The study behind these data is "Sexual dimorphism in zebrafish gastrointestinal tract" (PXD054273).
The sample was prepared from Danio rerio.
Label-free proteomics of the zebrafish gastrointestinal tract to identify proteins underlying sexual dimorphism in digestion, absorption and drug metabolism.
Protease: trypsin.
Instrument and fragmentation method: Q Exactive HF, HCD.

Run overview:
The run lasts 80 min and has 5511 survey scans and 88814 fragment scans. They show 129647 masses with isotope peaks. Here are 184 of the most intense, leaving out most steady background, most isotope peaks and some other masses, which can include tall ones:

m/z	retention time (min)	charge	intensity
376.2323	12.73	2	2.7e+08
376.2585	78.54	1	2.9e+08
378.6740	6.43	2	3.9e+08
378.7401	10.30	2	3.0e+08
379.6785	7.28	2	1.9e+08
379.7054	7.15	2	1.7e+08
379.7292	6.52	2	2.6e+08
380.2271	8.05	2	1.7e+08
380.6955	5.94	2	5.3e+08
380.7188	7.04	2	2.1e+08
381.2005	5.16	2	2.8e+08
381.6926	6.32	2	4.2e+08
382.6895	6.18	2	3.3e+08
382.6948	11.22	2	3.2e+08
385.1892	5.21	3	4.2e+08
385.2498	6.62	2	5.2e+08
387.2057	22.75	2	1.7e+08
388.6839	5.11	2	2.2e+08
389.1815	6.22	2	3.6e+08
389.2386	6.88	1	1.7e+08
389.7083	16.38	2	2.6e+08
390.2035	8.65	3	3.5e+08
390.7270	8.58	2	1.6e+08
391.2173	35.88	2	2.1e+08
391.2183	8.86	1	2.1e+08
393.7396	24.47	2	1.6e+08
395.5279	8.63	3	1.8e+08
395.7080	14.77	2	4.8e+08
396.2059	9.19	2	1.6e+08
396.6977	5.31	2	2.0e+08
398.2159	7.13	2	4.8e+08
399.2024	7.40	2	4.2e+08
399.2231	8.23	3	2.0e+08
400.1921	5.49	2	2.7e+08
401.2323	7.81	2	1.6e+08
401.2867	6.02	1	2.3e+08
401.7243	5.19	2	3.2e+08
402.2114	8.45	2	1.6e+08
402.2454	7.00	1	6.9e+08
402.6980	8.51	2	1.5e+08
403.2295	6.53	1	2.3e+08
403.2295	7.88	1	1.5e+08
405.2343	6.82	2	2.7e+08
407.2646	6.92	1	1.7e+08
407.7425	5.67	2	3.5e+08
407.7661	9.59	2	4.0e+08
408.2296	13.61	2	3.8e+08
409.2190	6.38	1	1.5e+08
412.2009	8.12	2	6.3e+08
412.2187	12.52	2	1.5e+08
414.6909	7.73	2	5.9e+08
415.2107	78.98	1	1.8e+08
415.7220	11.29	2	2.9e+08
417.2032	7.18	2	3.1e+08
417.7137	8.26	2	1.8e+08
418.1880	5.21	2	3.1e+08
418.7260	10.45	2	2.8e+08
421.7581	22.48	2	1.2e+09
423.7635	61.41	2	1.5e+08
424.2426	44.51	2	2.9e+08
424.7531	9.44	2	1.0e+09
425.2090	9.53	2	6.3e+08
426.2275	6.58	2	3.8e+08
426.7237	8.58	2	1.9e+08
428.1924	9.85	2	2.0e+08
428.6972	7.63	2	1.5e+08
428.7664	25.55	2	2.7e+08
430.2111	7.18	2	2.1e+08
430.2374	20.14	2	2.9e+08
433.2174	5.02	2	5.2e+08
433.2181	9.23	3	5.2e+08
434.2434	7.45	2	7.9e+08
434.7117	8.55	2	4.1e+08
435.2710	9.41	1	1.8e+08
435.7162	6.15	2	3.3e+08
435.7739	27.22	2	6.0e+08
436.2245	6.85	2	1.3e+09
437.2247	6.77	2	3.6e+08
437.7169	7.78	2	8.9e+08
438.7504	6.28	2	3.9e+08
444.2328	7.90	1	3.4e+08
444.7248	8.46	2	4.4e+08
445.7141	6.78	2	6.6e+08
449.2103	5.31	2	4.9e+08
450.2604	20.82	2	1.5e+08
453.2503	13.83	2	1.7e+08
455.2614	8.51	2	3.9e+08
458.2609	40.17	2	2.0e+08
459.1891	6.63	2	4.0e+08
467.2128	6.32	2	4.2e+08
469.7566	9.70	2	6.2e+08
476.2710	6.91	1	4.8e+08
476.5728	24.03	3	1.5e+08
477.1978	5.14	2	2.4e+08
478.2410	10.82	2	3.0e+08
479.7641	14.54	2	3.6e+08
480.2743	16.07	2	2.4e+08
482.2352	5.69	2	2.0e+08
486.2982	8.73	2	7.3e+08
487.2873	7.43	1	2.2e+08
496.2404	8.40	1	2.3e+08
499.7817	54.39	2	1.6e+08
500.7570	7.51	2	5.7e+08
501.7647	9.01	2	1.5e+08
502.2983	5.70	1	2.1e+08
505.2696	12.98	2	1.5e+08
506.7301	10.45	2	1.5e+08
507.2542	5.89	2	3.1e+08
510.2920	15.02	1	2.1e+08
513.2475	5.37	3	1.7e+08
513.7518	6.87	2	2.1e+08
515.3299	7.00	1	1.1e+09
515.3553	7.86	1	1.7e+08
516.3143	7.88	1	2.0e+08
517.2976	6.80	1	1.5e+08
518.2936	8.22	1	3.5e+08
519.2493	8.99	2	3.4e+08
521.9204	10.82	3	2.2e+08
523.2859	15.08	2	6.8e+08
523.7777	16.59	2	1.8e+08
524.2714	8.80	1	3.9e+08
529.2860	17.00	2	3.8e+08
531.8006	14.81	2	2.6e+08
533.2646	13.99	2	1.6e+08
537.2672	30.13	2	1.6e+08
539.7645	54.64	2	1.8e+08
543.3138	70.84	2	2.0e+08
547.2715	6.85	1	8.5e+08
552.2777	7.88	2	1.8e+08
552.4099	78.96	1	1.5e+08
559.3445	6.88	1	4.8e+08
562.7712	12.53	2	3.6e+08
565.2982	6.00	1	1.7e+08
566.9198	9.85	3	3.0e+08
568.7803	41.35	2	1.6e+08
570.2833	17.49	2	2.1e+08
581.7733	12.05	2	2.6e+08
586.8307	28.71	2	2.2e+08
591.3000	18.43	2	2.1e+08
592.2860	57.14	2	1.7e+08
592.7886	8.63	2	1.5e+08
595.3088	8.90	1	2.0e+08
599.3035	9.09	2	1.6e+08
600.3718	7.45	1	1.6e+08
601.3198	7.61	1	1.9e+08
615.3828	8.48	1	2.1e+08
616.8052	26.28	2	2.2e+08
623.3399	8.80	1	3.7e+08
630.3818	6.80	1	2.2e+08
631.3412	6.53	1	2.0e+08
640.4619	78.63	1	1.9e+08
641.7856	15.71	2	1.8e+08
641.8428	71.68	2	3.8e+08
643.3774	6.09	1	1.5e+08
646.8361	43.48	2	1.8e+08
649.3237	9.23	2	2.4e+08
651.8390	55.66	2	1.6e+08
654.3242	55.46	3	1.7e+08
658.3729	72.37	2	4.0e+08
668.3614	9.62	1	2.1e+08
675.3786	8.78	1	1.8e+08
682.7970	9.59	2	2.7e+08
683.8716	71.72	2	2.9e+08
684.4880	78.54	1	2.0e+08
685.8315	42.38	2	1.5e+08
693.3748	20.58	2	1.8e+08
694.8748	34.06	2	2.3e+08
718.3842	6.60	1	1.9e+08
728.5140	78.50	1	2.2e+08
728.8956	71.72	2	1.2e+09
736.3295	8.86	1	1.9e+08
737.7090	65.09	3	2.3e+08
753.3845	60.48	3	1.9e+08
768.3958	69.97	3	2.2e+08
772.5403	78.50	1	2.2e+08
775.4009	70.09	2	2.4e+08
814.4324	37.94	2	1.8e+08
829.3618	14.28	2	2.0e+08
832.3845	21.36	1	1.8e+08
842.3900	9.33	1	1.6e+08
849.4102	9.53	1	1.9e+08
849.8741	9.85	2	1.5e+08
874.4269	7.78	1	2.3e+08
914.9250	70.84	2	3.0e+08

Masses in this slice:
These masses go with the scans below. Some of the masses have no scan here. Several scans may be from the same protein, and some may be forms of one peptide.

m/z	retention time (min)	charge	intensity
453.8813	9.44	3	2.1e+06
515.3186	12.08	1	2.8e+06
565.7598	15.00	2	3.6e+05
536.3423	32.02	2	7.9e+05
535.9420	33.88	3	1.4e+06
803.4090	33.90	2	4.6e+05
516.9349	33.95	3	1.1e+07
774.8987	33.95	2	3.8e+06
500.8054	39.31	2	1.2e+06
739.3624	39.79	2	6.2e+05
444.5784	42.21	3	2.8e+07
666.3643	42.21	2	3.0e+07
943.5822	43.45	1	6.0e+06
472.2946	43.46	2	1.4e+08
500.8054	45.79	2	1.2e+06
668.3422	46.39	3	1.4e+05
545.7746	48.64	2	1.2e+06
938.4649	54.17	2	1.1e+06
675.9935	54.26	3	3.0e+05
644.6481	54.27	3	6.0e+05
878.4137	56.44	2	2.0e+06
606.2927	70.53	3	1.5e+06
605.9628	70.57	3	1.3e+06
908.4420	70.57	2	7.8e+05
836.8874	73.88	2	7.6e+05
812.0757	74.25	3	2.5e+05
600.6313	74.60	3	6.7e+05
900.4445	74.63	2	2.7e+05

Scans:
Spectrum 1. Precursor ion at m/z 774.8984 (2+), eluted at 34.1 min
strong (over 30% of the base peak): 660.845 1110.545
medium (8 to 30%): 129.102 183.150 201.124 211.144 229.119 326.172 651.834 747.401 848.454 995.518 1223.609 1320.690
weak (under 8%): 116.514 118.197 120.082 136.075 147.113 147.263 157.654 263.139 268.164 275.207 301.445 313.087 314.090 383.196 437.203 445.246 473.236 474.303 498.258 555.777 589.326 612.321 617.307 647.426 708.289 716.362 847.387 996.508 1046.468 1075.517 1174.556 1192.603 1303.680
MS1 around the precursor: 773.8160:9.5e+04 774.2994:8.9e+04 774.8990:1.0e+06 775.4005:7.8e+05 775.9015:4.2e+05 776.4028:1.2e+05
Peptide candidates:
  VEPLDFTGTDAQKK (0.99)
Protein: Beta-hexosaminidase (hexb, A2BHD8)
Fragment matches: imm F at 120.082; y(1)-H2O at 129.102; y(1) at 147.113; internal PL-CO at 183.150; a(2) at 201.124; internal PL at 211.144; b(2) at 229.119; y(2) at 275.207; b(3) at 326.172; y(4) at 474.303; y(9)++ at 498.258; y(10)++ at 555.777; y(5) at 589.326; y(11)++ at 612.321; y(12)-H2O++ at 651.834; y(12)++ at 660.845; y(13)-H2O++ at 716.362; y(7) at 747.401; y(8) at 848.454; y(9) at 995.518; y(10) at 1110.545; y(12) at 1320.690

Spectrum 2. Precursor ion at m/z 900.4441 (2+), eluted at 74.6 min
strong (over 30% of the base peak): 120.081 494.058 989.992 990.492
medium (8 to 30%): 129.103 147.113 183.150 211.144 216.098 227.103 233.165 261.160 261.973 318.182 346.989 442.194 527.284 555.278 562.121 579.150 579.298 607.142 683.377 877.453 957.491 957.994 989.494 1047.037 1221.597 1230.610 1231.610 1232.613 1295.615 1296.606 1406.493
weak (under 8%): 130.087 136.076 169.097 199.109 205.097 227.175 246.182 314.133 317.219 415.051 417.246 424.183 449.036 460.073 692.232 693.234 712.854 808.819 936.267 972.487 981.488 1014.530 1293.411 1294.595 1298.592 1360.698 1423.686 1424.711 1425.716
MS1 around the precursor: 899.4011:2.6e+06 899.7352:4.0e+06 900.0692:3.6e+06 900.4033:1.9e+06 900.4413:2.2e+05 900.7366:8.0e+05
Peptide candidates:
  KGYMVWQEVFDNGVK (0.90)
Protein: Beta-hexosaminidase (hexb, A2BHD8)
Fragment matches: imm F at 120.081; y(1)-H2O at 129.103; y(1)-NH3 at 130.087; imm Y at 136.076; y(1) at 147.113; b(2)-NH3 at 169.097; y(2) at 246.182; y(4) at 417.246; b(5) at 579.298; y(10) at 1221.597

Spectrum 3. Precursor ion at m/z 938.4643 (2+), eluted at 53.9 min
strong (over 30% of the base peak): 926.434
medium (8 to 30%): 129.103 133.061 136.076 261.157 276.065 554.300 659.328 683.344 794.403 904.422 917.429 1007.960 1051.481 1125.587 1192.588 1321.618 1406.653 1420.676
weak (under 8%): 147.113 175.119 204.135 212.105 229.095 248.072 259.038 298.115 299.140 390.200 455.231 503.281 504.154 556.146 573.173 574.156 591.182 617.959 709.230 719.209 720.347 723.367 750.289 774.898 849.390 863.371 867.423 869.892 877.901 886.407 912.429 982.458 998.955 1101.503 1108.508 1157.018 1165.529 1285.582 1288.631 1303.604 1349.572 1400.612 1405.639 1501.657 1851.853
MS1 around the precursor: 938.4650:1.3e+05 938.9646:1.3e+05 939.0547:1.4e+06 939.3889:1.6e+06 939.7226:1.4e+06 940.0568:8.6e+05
Peptide candidates:
  YYKVEPLDFTGTDAQK isolated at M+1 (0.99)
Protein: Beta-hexosaminidase (hexb, A2BHD8)
Fragment matches: y(1)-H2O at 129.103; imm Y at 136.076; y(1) at 147.113; a(2) at 299.140; b(3) at 455.231; b(4) at 554.300; b(5) at 683.344; y(7) at 720.347; y(14)++ at 774.898; y(8) at 867.423; y(9) at 982.458; y(11) at 1192.588; y(12)-H2O at 1303.604; y(12) at 1321.618

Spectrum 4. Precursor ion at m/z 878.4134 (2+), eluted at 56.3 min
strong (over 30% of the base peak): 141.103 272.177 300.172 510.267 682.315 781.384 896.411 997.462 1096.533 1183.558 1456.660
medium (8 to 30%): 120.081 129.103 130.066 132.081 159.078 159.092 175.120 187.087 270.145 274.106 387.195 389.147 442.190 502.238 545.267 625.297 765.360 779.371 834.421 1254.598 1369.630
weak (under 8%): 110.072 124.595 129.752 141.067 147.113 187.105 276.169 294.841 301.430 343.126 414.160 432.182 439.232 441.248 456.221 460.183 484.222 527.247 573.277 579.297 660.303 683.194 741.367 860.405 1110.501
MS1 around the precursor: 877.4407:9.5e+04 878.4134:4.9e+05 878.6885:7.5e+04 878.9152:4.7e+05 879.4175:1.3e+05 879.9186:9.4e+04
Peptide candidates:
  LWSDASVTDVGN[Deamidated]AYTR (0.99)
Protein: Beta-hexosaminidase (hexb, A2BHD8)
Fragment matches: internal AS-H2O at 141.067; internal AS at 159.078; imm W at 159.092; y(1) at 175.120; a(2) at 272.177; internal SDA at 274.106; y(2) at 276.169; b(2) at 300.172; internal WSD at 389.147; y(3) at 439.232; internal WSDA at 460.183; b(4)-H2O at 484.222; b(4) at 502.238; y(4) at 510.267; b(5) at 573.277; y(5) at 625.297; b(6) at 660.303; y(6) at 682.315; b(7)-H2O at 741.367; y(7) at 781.384; y(8) at 896.411; y(9) at 997.462; y(10) at 1096.533; y(11) at 1183.558; y(12) at 1254.598; y(13) at 1369.630; y(14) at 1456.660

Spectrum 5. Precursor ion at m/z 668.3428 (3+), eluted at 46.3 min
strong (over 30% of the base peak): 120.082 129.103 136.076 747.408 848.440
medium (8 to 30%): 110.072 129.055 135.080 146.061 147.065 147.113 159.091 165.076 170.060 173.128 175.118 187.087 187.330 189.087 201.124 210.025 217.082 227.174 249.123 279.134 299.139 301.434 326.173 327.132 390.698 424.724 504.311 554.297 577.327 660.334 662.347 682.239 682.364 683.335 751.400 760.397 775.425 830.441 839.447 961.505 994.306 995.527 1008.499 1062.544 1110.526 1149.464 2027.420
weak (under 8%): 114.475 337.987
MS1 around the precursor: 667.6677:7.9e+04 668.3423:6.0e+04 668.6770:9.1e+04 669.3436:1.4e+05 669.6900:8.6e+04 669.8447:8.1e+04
Against scan 1, this peptide measures about 454.22 Da heavier. The peaks in common include that scan's y(1), y(8) and y(10). Moved by the same mass: that scan's b(2) to 683.335 (b(5) here).
Peptide candidates:
  YYKVEPLDFTGTDAQKK (0.99)
Protein: Beta-hexosaminidase (hexb, A2BHD8)
Fragment matches: imm F at 120.082; y(1)-H2O at 129.103; imm Y at 136.076; y(1) at 147.113; internal TD-CO at 189.087; internal TD at 217.082; internal FT at 249.123; a(2) at 299.139; b(2) at 327.132; b(6)++ at 390.698; y(8)++ at 424.724; b(4) at 554.297; b(5) at 683.335; y(8)-H2O at 830.441; y(8) at 848.440; b(8) at 1008.499; y(10) at 1110.526

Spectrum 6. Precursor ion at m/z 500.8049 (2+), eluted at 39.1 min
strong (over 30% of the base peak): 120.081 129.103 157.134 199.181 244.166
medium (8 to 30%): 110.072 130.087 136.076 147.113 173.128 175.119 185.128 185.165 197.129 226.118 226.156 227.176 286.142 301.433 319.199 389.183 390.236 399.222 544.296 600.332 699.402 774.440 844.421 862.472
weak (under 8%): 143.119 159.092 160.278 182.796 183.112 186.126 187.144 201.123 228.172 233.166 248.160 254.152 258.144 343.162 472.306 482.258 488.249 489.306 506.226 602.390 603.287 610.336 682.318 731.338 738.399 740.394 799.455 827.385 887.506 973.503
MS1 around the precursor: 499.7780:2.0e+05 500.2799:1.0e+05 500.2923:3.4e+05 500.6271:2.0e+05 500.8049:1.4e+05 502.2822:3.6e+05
Peptide candidates:
  LLD[Carbamidomethyl]IVAATK (0.90)
Protein: Beta-hexosaminidase (hexb, A2BHD8)
Fragment matches: y(1)-H2O at 129.103; y(1)-NH3 at 130.087; y(1) at 147.113; a(2) at 199.181; b(2) at 227.176; y(2) at 248.160; y(3) at 319.199; y(4) at 390.236; b(3) at 399.222; y(5) at 489.306; y(6) at 602.390; y(7) at 774.440

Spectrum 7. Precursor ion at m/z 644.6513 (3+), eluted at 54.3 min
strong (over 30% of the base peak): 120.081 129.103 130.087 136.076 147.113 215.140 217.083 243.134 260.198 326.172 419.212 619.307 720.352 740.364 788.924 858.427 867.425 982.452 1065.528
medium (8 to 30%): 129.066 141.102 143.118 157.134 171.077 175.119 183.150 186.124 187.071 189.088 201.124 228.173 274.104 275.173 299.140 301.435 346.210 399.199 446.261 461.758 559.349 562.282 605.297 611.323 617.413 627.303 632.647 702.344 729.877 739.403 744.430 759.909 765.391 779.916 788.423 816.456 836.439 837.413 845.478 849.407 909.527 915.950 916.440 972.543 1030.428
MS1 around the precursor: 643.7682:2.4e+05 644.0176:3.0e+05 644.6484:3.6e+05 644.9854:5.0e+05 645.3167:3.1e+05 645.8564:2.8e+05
Peptide candidates:
  YYK[Carbamidomethyl]VEPLDFTGTDAQK (0.45)
  [Carbamidomethyl]-YYKVEPLDFTGTDAQK (0.25)
  none of these (0.30)
Protein: Beta-hexosaminidase (hexb, A2BHD8), if the peptide is right
Fragment matches under the best match: imm F at 120.081; y(1)-H2O at 129.103; y(1)-NH3 at 130.087; imm Y at 136.076; y(1) at 147.113; internal DA at 187.071; internal TD-CO at 189.088; internal TD at 217.083; internal GTD at 274.104; y(2) at 275.173; a(2) at 299.140; internal VEP at 326.172; y(3) at 346.210; b(6)++ at 419.212; y(5) at 562.282; b(4) at 611.323; y(6) at 619.307; y(7)-H2O at 702.344; y(7) at 720.352; b(5) at 740.364; b(6) at 837.413; y(8)-H2O at 849.407; y(8) at 867.425; y(9) at 982.452; b(8) at 1065.528

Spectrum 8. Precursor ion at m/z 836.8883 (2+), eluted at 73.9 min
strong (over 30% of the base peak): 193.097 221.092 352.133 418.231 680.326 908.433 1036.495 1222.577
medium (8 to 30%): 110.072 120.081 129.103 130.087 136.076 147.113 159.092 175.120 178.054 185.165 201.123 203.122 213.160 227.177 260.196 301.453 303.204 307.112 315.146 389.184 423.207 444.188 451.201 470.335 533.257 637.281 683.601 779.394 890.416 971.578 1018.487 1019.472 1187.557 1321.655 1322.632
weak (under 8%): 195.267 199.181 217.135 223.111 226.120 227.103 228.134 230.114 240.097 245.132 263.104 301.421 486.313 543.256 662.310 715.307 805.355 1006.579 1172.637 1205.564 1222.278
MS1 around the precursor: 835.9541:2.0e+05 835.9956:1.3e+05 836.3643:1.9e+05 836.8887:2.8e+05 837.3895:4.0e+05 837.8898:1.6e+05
Peptide candidates:
  GYMVWQEVFDN[Deamidated]GVK (0.99)
Protein: Beta-hexosaminidase (hexb, A2BHD8)
Fragment matches: imm F at 120.081; y(1)-H2O at 129.103; y(1)-NH3 at 130.087; imm Y at 136.076; y(1) at 147.113; imm W at 159.092; a(2) at 193.097; b(2) at 221.092; internal FD at 263.104; y(3) at 303.204; internal WQ at 315.146; b(3) at 352.133; y(4) at 418.231; a(4) at 423.207; internal WQE at 444.188; b(4) at 451.201; y(5) at 533.257; internal VWQE at 543.256; b(5) at 637.281; y(6)-H2O at 662.310; y(6) at 680.326; y(7) at 779.394; y(8) at 908.433; y(9)-H2O at 1018.487; y(9)-NH3 at 1019.472; y(9) at 1036.495; y(10) at 1222.577; y(11) at 1321.655

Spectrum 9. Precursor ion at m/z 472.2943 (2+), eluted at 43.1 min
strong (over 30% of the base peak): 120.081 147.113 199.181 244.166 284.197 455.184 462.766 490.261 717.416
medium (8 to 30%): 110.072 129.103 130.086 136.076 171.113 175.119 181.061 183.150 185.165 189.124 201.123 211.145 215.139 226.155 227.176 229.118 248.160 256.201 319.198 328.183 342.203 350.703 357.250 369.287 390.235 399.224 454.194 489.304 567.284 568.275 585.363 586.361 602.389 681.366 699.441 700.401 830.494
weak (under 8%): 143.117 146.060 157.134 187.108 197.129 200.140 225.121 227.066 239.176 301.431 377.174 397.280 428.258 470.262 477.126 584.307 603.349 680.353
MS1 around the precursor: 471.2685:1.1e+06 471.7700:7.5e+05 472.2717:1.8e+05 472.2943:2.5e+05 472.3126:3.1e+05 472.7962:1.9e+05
Compared with scan 6, this peptide measures about 57.02 Da lighter. Recurring here: scan 6's b(2), y(1), y(2), y(3), y(4), y(5) and y(6). Moved by the same mass: scan 6's b(3) to 342.203, y(7) to 717.416.
Peptide candidates:
  LLDIVAATK (0.99)
Protein: Beta-hexosaminidase (hexb, A2BHD8)
Fragment matches: y(1)-H2O at 129.103; y(1)-NH3 at 130.086; y(1) at 147.113; y(4)-NH3++ at 187.108; a(2) at 199.181; b(2) at 227.176; y(2) at 248.160; internal IVA at 284.197; y(3) at 319.198; b(3) at 342.203; y(4) at 390.235; internal DIVA at 399.224; y(5) at 489.304; y(6)-NH3 at 585.363; y(6) at 602.389; y(7) at 717.416; y(8) at 830.494

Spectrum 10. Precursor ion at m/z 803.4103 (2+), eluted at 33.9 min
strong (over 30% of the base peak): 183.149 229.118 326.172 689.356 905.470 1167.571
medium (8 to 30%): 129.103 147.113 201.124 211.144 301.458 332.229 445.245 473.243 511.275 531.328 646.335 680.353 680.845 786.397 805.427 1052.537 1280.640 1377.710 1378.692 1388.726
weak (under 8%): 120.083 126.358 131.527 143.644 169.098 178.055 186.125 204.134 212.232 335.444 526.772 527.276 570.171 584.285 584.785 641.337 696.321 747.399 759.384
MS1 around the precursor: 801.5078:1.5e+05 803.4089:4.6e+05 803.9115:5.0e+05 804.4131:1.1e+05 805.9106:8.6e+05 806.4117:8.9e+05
Compared with scan 1, this peptide measures about 57.02 Da heavier. The peaks in common include that scan's b(2), b(3) and y(1). Moved by the same mass, divided by the ion's charge: scan 1's y(2) to 332.229, y(4) to 531.328, y(8) to 905.470, y(9) to 1052.537, y(9)++ to 526.772.
Peptide candidates:
  VEPLDFTGTDAQK[Carbamidomethyl]K (0.70)
  none of these (0.30)
Protein: Beta-hexosaminidase (hexb, A2BHD8), if the peptide is right
Fragment matches: imm F at 120.083; y(1)-H2O at 129.103; y(1) at 147.113; internal PL-CO at 183.149; a(2) at 201.124; internal PL at 211.144; b(2) at 229.118; b(3) at 326.172; y(2) at 332.229; internal PLDF at 473.243; y(9)++ at 526.772; y(9)++ isotope at 527.276; y(4) at 531.328; y(10)++ at 584.285; y(10)++ isotope at 584.785; y(12)-H2O++ at 680.353; y(12)-NH3++ at 680.845; y(12)++ at 689.356; y(6) at 747.399; y(8) at 905.470; y(9) at 1052.537; y(10) at 1167.571; y(11) at 1280.640; y(12) at 1377.710

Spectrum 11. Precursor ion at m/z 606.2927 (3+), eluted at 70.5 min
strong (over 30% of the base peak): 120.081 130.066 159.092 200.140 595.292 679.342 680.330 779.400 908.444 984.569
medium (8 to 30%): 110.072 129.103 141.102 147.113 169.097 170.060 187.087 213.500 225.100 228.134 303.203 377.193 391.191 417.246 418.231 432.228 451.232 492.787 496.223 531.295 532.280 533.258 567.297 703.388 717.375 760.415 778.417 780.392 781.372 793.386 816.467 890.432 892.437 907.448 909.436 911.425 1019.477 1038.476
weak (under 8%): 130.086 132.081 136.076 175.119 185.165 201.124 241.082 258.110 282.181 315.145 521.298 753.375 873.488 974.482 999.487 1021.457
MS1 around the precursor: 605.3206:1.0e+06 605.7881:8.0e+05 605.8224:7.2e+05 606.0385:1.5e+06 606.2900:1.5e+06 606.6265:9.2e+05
Relative to scan 8, this peptide measures about 144.09 Da heavier. The peaks in common include that scan's y(1), y(3), y(4), y(5), y(6), y(7) and y(8). Moved by the same mass: scan 8's b(3) to 496.223 (b(4) here), b(4) to 595.292 (b(5) here), b(5) to 781.372 (b(6) here).
Peptide candidates:
  KGYM[Oxidation]VWQEVFDN[Deamidated]GVK (0.98)
Protein: Beta-hexosaminidase (hexb, A2BHD8)
Fragment matches: imm F at 120.081; y(1)-H2O at 129.103; y(1)-NH3 at 130.086; imm Y at 136.076; y(1) at 147.113; imm W at 159.092; b(2)-NH3 at 169.097; internal QE at 258.110; y(3) at 303.203; internal WQ at 315.145; b(6)++ at 391.191; y(4) at 418.231; b(4)-CH4SO at 432.228; b(4) at 496.223; b(5)-CH4SO at 531.295; y(5) at 533.258; a(5) at 567.297; b(5) at 595.292; y(6) at 680.330; b(6)-CH4SO at 717.375; a(6) at 753.375; y(7) at 779.400; b(6) at 781.372; y(8)-H2O at 890.432; y(8) at 908.444; b(7) at 909.436; b(8)-CH4SO at 974.482; y(9)-NH3 at 1019.477; b(8)-NH3 at 1021.457; b(8) at 1038.476

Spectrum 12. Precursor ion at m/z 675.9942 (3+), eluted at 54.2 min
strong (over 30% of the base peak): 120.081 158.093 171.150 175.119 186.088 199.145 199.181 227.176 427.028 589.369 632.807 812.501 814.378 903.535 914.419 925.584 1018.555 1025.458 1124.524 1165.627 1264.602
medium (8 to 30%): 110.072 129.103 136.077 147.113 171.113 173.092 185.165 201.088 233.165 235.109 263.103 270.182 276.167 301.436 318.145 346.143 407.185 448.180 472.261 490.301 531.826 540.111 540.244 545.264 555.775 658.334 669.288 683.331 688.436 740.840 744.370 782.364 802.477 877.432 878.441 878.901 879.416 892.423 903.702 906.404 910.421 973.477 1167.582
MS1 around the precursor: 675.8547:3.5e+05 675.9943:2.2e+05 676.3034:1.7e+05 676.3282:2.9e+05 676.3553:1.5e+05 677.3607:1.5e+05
Peptide candidates:
  VVAEFDTPGHTQSWGN[Ammonia-loss]GIK (0.65)
  none of these (0.35)
Protein: Beta-hexosaminidase (hexb, A2BHD8), if the peptide is right
Fragment matches: imm H at 110.072; imm F at 120.081; y(1)-H2O at 129.103; y(1) at 147.113; a(2) at 171.150; b(2) at 199.145; b(3) at 270.182; y(10)++ at 555.775; y(12)++ at 632.807; y(13)++ at 683.331; y(14)++ at 740.840; y(7) at 744.370; y(15)++ at 814.378; y(16)++ at 878.901; y(17)++ at 914.419; y(9) at 973.477; y(12) at 1264.602

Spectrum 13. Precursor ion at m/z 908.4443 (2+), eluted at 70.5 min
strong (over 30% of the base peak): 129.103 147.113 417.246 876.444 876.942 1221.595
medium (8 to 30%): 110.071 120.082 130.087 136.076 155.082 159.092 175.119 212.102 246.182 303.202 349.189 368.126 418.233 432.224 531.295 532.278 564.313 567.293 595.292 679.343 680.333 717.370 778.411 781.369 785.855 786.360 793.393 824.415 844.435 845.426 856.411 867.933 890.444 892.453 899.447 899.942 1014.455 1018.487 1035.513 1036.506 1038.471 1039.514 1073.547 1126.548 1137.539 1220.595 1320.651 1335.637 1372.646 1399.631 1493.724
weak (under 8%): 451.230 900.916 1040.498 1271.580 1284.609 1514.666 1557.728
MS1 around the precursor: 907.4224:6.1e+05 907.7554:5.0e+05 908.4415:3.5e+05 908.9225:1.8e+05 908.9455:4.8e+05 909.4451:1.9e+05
Against scan 11, the neutral mass is about 0.98 Da lighter. The peaks in common include that scan's b(5), b(6), b(8), y(1) and y(3). Shifted by that mass: that scan's y(4) to 417.246, y(5) to 532.278, y(6) to 679.343, y(7) to 778.411.
Peptide candidates:
  KGYM[Oxidation]VWQEVFDNGVK (0.99)
Protein: Beta-hexosaminidase (hexb, A2BHD8)
Fragment matches: imm F at 120.082; y(1)-H2O at 129.103; y(1)-NH3 at 130.087; imm Y at 136.076; y(1) at 147.113; imm W at 159.092; y(2) at 246.182; y(3) at 303.202; b(3) at 349.189; internal GYM[Oxidation] at 368.126; y(4) at 417.246; b(4)-CH4SO at 432.224; b(5)-CH4SO at 531.295; y(5) at 532.278; a(5) at 567.293; b(5) at 595.292; y(6) at 679.343; b(6)-CH4SO at 717.370; y(7) at 778.411; b(6) at 781.369; b(13)++ at 785.855; b(13)++ isotope at 786.360; prec-CH4SO++ at 876.444; prec-CH4SO++ isotope at 876.942; y(9)-NH3 at 1018.487; y(9) at 1035.513; b(8) at 1038.471; b(9)-CH4SO at 1073.547; b(9) at 1137.539; y(10) at 1221.595; b(10) at 1284.609; y(11) at 1320.651; b(11)-CH4SO at 1335.637; b(11) at 1399.631

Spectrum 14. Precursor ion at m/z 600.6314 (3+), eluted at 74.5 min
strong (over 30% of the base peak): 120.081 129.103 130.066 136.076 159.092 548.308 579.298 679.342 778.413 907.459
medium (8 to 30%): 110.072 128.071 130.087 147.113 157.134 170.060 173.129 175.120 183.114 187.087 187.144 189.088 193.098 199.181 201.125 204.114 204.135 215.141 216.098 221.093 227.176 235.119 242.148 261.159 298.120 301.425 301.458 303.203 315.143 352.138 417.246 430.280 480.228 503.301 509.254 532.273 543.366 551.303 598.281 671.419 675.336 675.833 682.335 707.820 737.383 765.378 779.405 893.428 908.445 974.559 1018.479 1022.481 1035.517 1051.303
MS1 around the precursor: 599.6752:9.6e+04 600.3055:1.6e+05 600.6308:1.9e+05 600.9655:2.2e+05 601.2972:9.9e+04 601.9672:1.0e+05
The same neutral mass as scan 2, in a different charge state and at about the same time. Recurring here: scan 2's b(5), y(1) and y(4).
Peptide candidates:
  KGYMVWQEVFDNGVK (0.99)
Protein: Beta-hexosaminidase (hexb, A2BHD8)
Fragment matches: imm F at 120.081; y(1)-H2O at 129.103; y(1)-NH3 at 130.087; imm Y at 136.076; y(1) at 147.113; imm W at 159.092; internal GY-CO at 193.098; internal GY at 221.093; y(3) at 303.203; internal WQ at 315.143; y(4) at 417.246; b(4) at 480.228; y(9)-H2O++ at 509.254; y(5) at 532.273; a(5) at 551.303; b(5) at 579.298; y(6) at 679.342; a(6) at 737.383; b(6) at 765.378; y(7) at 778.413; b(7) at 893.428; y(8) at 907.459; y(9)-NH3 at 1018.479; b(8) at 1022.481; y(9) at 1035.517

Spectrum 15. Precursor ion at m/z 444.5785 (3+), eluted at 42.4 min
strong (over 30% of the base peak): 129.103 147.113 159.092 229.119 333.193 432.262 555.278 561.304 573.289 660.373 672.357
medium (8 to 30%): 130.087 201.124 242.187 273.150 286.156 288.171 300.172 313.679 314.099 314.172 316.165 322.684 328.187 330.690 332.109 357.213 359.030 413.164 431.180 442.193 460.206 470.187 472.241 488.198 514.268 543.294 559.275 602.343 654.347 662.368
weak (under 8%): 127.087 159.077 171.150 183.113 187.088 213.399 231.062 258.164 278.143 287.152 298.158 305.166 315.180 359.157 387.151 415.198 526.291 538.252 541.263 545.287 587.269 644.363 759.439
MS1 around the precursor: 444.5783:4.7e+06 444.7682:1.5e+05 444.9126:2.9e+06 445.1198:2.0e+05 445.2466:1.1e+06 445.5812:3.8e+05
Peptide candidates:
  LKDDTVVEVWK (0.99)
Protein: Beta-hexosaminidase (hexb, A2BHD8)
Fragment matches: y(1)-H2O at 129.103; y(1)-NH3 at 130.087; y(1) at 147.113; imm W at 159.092; internal TV-H2O at 183.113; internal TV at 201.124; internal VE at 229.119; internal DD at 231.062; b(2) at 242.187; b(5)-H2O++ at 278.143; internal VW at 286.156; internal DDT-H2O at 314.099; y(2)-H2O at 315.180; y(2)-NH3 at 316.165; internal VVE at 328.187; y(5)++ at 330.690; internal DDT at 332.109; y(2) at 333.193; b(3) at 357.213; internal KDD at 359.157; internal EVW at 415.198; internal DDTV at 431.180; y(3) at 432.262; internal KDDT at 460.206; b(4) at 472.241; internal VEVW at 514.268; y(4)-H2O at 543.294; b(5)-H2O at 555.278; y(4) at 561.304; b(5) at 573.289; a(6) at 644.363; b(6)-H2O at 654.347; y(5) at 660.373; b(6) at 672.357; y(6) at 759.439

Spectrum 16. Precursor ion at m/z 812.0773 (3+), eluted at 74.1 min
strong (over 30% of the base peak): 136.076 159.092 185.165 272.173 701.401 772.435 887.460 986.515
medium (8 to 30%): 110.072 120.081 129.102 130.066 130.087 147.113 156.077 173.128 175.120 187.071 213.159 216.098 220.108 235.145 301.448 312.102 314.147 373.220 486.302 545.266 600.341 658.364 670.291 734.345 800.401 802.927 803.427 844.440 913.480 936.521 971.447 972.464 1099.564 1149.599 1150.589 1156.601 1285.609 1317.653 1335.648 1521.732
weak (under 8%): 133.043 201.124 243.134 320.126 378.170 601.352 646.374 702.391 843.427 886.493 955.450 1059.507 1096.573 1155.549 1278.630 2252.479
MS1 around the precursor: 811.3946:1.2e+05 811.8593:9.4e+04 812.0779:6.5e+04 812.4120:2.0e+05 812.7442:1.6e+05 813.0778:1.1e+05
Peptide candidates:
  LVIGGEAC[Carbamidomethyl]LWGEYVDATNLTPR (0.99)
Protein: Beta-hexosaminidase (hexb, A2BHD8)
Fragment matches: imm C(cam) at 133.043; imm Y at 136.076; imm W at 159.092; y(1) at 175.120; a(2) at 185.165; internal GE at 187.071; b(2) at 213.159; internal TN at 216.098; y(4)-NH3++ at 235.145; y(2) at 272.173; y(3) at 373.220; y(4) at 486.302; y(5) at 600.341; y(6) at 701.401; y(7) at 772.435; b(8) at 800.401; y(8) at 887.460; b(9) at 913.480; y(9) at 986.515; b(10) at 1099.564; y(10) at 1149.599; b(11) at 1156.601; y(11) at 1278.630; b(12) at 1285.609; y(12)-H2O at 1317.653; y(12) at 1335.648; y(13) at 1521.732

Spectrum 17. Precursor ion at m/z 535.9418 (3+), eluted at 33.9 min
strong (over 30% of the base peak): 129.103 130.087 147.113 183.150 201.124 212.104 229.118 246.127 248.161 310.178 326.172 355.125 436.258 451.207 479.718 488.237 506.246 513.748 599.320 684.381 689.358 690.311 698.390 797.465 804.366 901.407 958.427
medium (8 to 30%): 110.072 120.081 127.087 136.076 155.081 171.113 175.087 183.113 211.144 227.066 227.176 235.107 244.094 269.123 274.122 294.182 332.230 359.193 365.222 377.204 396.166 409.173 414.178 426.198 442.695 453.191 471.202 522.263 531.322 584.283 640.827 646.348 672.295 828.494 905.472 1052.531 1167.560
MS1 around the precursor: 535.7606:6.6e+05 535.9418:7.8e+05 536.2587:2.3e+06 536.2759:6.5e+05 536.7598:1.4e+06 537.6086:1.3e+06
Against scan 1, the neutral mass is about 57.02 Da heavier. Shared peaks include scan 1's b(2), b(3) and y(1). Moved by the same mass: scan 1's y(2) to 332.230, y(4) to 531.322, y(5) to 646.348, y(8) to 905.472, y(9) to 1052.531.
Peptide candidates:
  VEPLDFTGTDAQK[Carbamidomethyl]K (0.90)
Protein: Beta-hexosaminidase (hexb, A2BHD8)
Fragment matches: imm F at 120.081; y(1)-H2O at 129.103; y(1)-NH3 at 130.087; y(1) at 147.113; a(2) at 201.124; b(2) at 229.118; b(3) at 326.172; y(2) at 332.230; y(4) at 531.322; y(10)++ at 584.283; y(11)++ at 640.827; y(5) at 646.348; y(12)++ at 689.358; y(8) at 905.472; y(9) at 1052.531; y(10) at 1167.560

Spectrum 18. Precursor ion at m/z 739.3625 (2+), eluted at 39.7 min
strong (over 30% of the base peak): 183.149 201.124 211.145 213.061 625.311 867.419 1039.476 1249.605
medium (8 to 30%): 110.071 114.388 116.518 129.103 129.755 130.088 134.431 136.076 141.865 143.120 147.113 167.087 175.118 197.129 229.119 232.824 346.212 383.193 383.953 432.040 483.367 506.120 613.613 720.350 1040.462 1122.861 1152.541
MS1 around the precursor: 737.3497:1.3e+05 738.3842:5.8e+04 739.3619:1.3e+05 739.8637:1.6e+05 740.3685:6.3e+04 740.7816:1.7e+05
Against scan 1, the neutral mass is about 71.07 Da lighter. The peaks in common include scan 1's b(2) and y(1). Moved by the same mass, divided by the ion's charge: that scan's y(10) to 1039.476 (y(9) here), y(12) to 1249.605 (y(11) here), y(12)++ to 625.311 (y(11)++ here).
Peptide candidates:
  VEPLD[Carbamidomethyl]FTGTDAQK (0.90)
Protein: Beta-hexosaminidase (hexb, A2BHD8)
Fragment matches: y(1)-H2O at 129.103; y(1)-NH3 at 130.088; y(1) at 147.113; internal PL-CO at 183.149; a(2) at 201.124; internal PL at 211.145; b(2) at 229.119; y(3) at 346.212; internal PLD[Carbamidomethyl] at 383.193; y(11)++ at 625.311; y(7) at 720.350; y(8) at 867.419; y(9) at 1039.476; y(10) at 1152.541; y(11) at 1249.605

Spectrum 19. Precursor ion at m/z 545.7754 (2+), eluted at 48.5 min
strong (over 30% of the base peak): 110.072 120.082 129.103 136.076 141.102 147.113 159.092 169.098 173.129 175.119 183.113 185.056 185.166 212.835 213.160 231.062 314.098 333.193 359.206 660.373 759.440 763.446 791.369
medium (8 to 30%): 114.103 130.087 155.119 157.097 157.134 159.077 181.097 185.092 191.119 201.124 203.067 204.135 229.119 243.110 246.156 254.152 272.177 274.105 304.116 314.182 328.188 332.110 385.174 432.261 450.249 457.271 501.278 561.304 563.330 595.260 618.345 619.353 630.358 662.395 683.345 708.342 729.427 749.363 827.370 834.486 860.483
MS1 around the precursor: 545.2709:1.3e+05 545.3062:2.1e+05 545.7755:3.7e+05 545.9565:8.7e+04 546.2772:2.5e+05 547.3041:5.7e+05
Compared with scan 15, this peptide measures about 241.18 Da lighter. Recurring here: scan 15's y(1), y(2), y(3), y(4), y(5) and y(6). Moved by the same mass: that scan's b(4) to 231.062 (b(2) here), b(5) to 332.110 (b(3) here).
Peptide candidates:
  DDTVVEVWK (0.99)
Protein: Beta-hexosaminidase (hexb, A2BHD8)
Fragment matches: y(1)-H2O at 129.103; y(1)-NH3 at 130.087; y(1) at 147.113; imm W at 159.092; a(2) at 203.067; b(2) at 231.062; a(3) at 304.116; b(3)-H2O at 314.098; internal VVE at 328.188; b(3) at 332.110; y(2) at 333.193; y(3) at 432.261; y(4) at 561.304; y(5) at 660.373; y(6) at 759.440; y(7) at 860.483

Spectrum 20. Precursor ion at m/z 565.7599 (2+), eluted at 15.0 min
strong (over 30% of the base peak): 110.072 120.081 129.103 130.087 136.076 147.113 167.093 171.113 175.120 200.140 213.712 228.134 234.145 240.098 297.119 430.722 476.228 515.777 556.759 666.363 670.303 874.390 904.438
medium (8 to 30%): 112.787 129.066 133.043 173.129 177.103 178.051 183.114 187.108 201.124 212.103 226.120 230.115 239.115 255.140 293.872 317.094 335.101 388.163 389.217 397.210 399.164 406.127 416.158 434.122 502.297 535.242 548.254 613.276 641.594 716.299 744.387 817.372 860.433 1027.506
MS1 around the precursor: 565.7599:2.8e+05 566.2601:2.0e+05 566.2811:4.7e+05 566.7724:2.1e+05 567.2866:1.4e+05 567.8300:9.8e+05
Peptide candidates:
  QQGFGTDYSK (0.99)
Protein: Beta-hexosaminidase (hexb, A2BHD8)
Fragment matches: imm F at 120.081; y(1)-H2O at 129.103; y(1)-NH3 at 130.087; imm Y at 136.076; y(1) at 147.113; y(2) at 234.145; b(2)-H2O at 239.115; b(2)-NH3 at 240.098; b(3)-NH3 at 297.119; y(3) at 397.210; prec-H2O++ at 556.759; y(5) at 613.276; y(6) at 670.303; b(7)-H2O at 716.299; y(7) at 817.372; y(8) at 874.390

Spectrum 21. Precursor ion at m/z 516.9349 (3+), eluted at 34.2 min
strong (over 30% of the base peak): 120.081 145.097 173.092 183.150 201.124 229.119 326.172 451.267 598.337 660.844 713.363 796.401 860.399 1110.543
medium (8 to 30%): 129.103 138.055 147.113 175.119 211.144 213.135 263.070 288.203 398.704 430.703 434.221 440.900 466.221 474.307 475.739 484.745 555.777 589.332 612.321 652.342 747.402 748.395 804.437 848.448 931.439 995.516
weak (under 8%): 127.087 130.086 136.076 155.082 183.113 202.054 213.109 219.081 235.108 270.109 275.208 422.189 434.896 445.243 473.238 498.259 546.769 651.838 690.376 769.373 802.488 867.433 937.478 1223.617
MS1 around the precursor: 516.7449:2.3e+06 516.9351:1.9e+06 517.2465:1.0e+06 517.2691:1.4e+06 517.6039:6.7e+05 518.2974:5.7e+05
The same neutral mass as scan 1, in a different charge state and at about the same time. The peaks in common include that scan's y(7), y(8), y(9), y(9)++, y(10), y(10)++, y(11)++ and y(12)++.
Peptide candidates:
  VEPLDFTGTDAQKK (0.99)
Protein: Beta-hexosaminidase (hexb, A2BHD8)
Fragment matches: imm F at 120.081; y(1)-H2O at 129.103; y(1)-NH3 at 130.086; y(1) at 147.113; a(2) at 201.124; b(2) at 229.119; y(2) at 275.208; b(3) at 326.172; y(12)+++ at 440.900; internal PLDF at 473.238; y(4) at 474.307; y(9)++ at 498.259; y(10)-H2O++ at 546.769; y(10)++ at 555.777; y(5) at 589.332; y(11)++ at 612.321; y(12)-H2O++ at 651.838; y(12)-H2O++ isotope at 652.342; y(12)++ at 660.844; y(6) at 690.376; y(7) at 747.402; y(8) at 848.448; y(9) at 995.516; y(10) at 1110.543

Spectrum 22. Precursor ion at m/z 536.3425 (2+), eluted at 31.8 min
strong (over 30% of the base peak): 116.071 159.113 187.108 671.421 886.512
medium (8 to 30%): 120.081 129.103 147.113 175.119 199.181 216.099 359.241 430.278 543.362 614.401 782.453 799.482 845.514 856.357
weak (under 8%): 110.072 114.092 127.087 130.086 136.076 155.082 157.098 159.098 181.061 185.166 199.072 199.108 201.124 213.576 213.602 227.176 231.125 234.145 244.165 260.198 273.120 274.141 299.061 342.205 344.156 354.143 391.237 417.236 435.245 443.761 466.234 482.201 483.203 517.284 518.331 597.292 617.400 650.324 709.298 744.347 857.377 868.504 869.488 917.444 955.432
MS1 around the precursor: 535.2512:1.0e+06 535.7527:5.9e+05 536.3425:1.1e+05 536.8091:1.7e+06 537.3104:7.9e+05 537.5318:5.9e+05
Relative to scan 6, this peptide measures about 71.08 Da heavier. The peaks in common include that scan's b(2) and y(1). Moved by the same mass: that scan's y(7) to 845.514 (y(8) here).
Peptide candidates:
  LLDIVAATKK (0.90)
Protein: Beta-hexosaminidase (hexb, A2BHD8)
Fragment matches: y(1)-H2O at 129.103; y(1)-NH3 at 130.086; y(1) at 147.113; a(2) at 199.181; b(2) at 227.176; b(3) at 342.205; y(5) at 518.331; y(6) at 617.400; y(8) at 845.514

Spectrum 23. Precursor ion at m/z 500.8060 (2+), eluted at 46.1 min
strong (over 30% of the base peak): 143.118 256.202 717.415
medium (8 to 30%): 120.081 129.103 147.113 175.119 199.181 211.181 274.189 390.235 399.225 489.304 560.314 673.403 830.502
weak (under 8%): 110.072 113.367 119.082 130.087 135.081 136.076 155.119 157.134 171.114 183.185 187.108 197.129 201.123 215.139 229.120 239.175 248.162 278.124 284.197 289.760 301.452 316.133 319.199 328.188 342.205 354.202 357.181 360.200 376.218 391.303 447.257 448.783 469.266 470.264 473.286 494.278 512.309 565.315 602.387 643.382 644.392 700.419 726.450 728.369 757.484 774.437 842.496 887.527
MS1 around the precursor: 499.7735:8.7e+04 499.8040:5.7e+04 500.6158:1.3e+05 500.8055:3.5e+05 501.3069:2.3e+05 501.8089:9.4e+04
Same precursor as scan 6, but 7 min later. A modification may sit on another residue here, which would move the fragments between the two sites. Recurring here: scan 6's b(3), y(1), y(2), y(3), y(4), y(5) and y(6).
Peptide candidates:
  [Carbamidomethyl]-LLDIVAATK (0.85)
  none of these (0.15)
Protein: Beta-hexosaminidase (hexb, A2BHD8)
Fragment matches: y(1)-H2O at 129.103; y(1)-NH3 at 130.087; a(1) at 143.118; y(1) at 147.113; b(1) at 171.114; y(4)-NH3++ at 187.108; internal LD-CO at 201.123; internal LD at 229.120; y(2) at 248.162; a(2) at 256.202; b(2) at 284.197; y(3) at 319.199; internal DIV at 328.188; internal LDI at 342.205; y(4) at 390.235; b(3) at 399.225; y(5) at 489.304; b(4) at 512.309; y(6) at 602.387; y(7) at 717.415; y(8) at 830.502

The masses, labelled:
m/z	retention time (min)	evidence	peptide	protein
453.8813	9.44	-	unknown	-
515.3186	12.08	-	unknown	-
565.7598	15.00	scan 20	QQGFGTDYSK	hexb
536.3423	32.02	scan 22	LLDIVAATKK	hexb
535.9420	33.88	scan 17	VEPLDFTGTDAQK[Carbamidomethyl]K	hexb
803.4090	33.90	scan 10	VEPLDFTGTDAQK[Carbamidomethyl]K (uncertain)	hexb, if the peptide is right
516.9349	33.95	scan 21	VEPLDFTGTDAQKK	hexb
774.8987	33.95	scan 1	VEPLDFTGTDAQKK	hexb
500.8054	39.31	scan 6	LLD[Carbamidomethyl]IVAATK	hexb
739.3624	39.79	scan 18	VEPLD[Carbamidomethyl]FTGTDAQK	hexb
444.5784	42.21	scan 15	LKDDTVVEVWK	hexb
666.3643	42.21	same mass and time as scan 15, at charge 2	LKDDTVVEVWK	hexb
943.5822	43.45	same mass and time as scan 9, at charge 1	LLDIVAATK	hexb
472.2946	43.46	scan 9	LLDIVAATK	hexb
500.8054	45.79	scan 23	[Carbamidomethyl]-LLDIVAATK	hexb
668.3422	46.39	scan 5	YYKVEPLDFTGTDAQKK	hexb
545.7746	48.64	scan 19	DDTVVEVWK	hexb
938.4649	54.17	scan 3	YYKVEPLDFTGTDAQK isolated at M+1	hexb
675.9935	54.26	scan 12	VVAEFDTPGHTQSWGN[Ammonia-loss]GIK (uncertain)	hexb, if the peptide is right
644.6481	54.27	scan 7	YYK[Carbamidomethyl]VEPLDFTGTDAQK (only a guess)	hexb, if the peptide is right
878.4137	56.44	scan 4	LWSDASVTDVGN[Deamidated]AYTR	hexb
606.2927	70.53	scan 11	KGYM[Oxidation]VWQEVFDN[Deamidated]GVK	hexb
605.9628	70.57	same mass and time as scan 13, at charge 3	KGYM[Oxidation]VWQEVFDNGVK	hexb
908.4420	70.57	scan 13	KGYM[Oxidation]VWQEVFDNGVK	hexb
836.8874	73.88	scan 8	GYMVWQEVFDN[Deamidated]GVK	hexb
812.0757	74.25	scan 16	LVIGGEAC[Carbamidomethyl]LWGEYVDATNLTPR	hexb
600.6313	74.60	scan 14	KGYMVWQEVFDNGVK	hexb
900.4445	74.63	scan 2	KGYMVWQEVFDNGVK	hexb

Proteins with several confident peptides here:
- Scans 1, 2, 3, 4, 5, 6, 8, 9, 11, 13, 14, 15, 16, 17, 18, 19, 20, 21, 22 and 23: 13 peptides of Beta-hexosaminidase (hexb, A2BHD8). These scans cover residues 356-365, 374-408, 446-484 and 496-511 of its 541 residues. Scans 7, 10 and 12 may belong here too.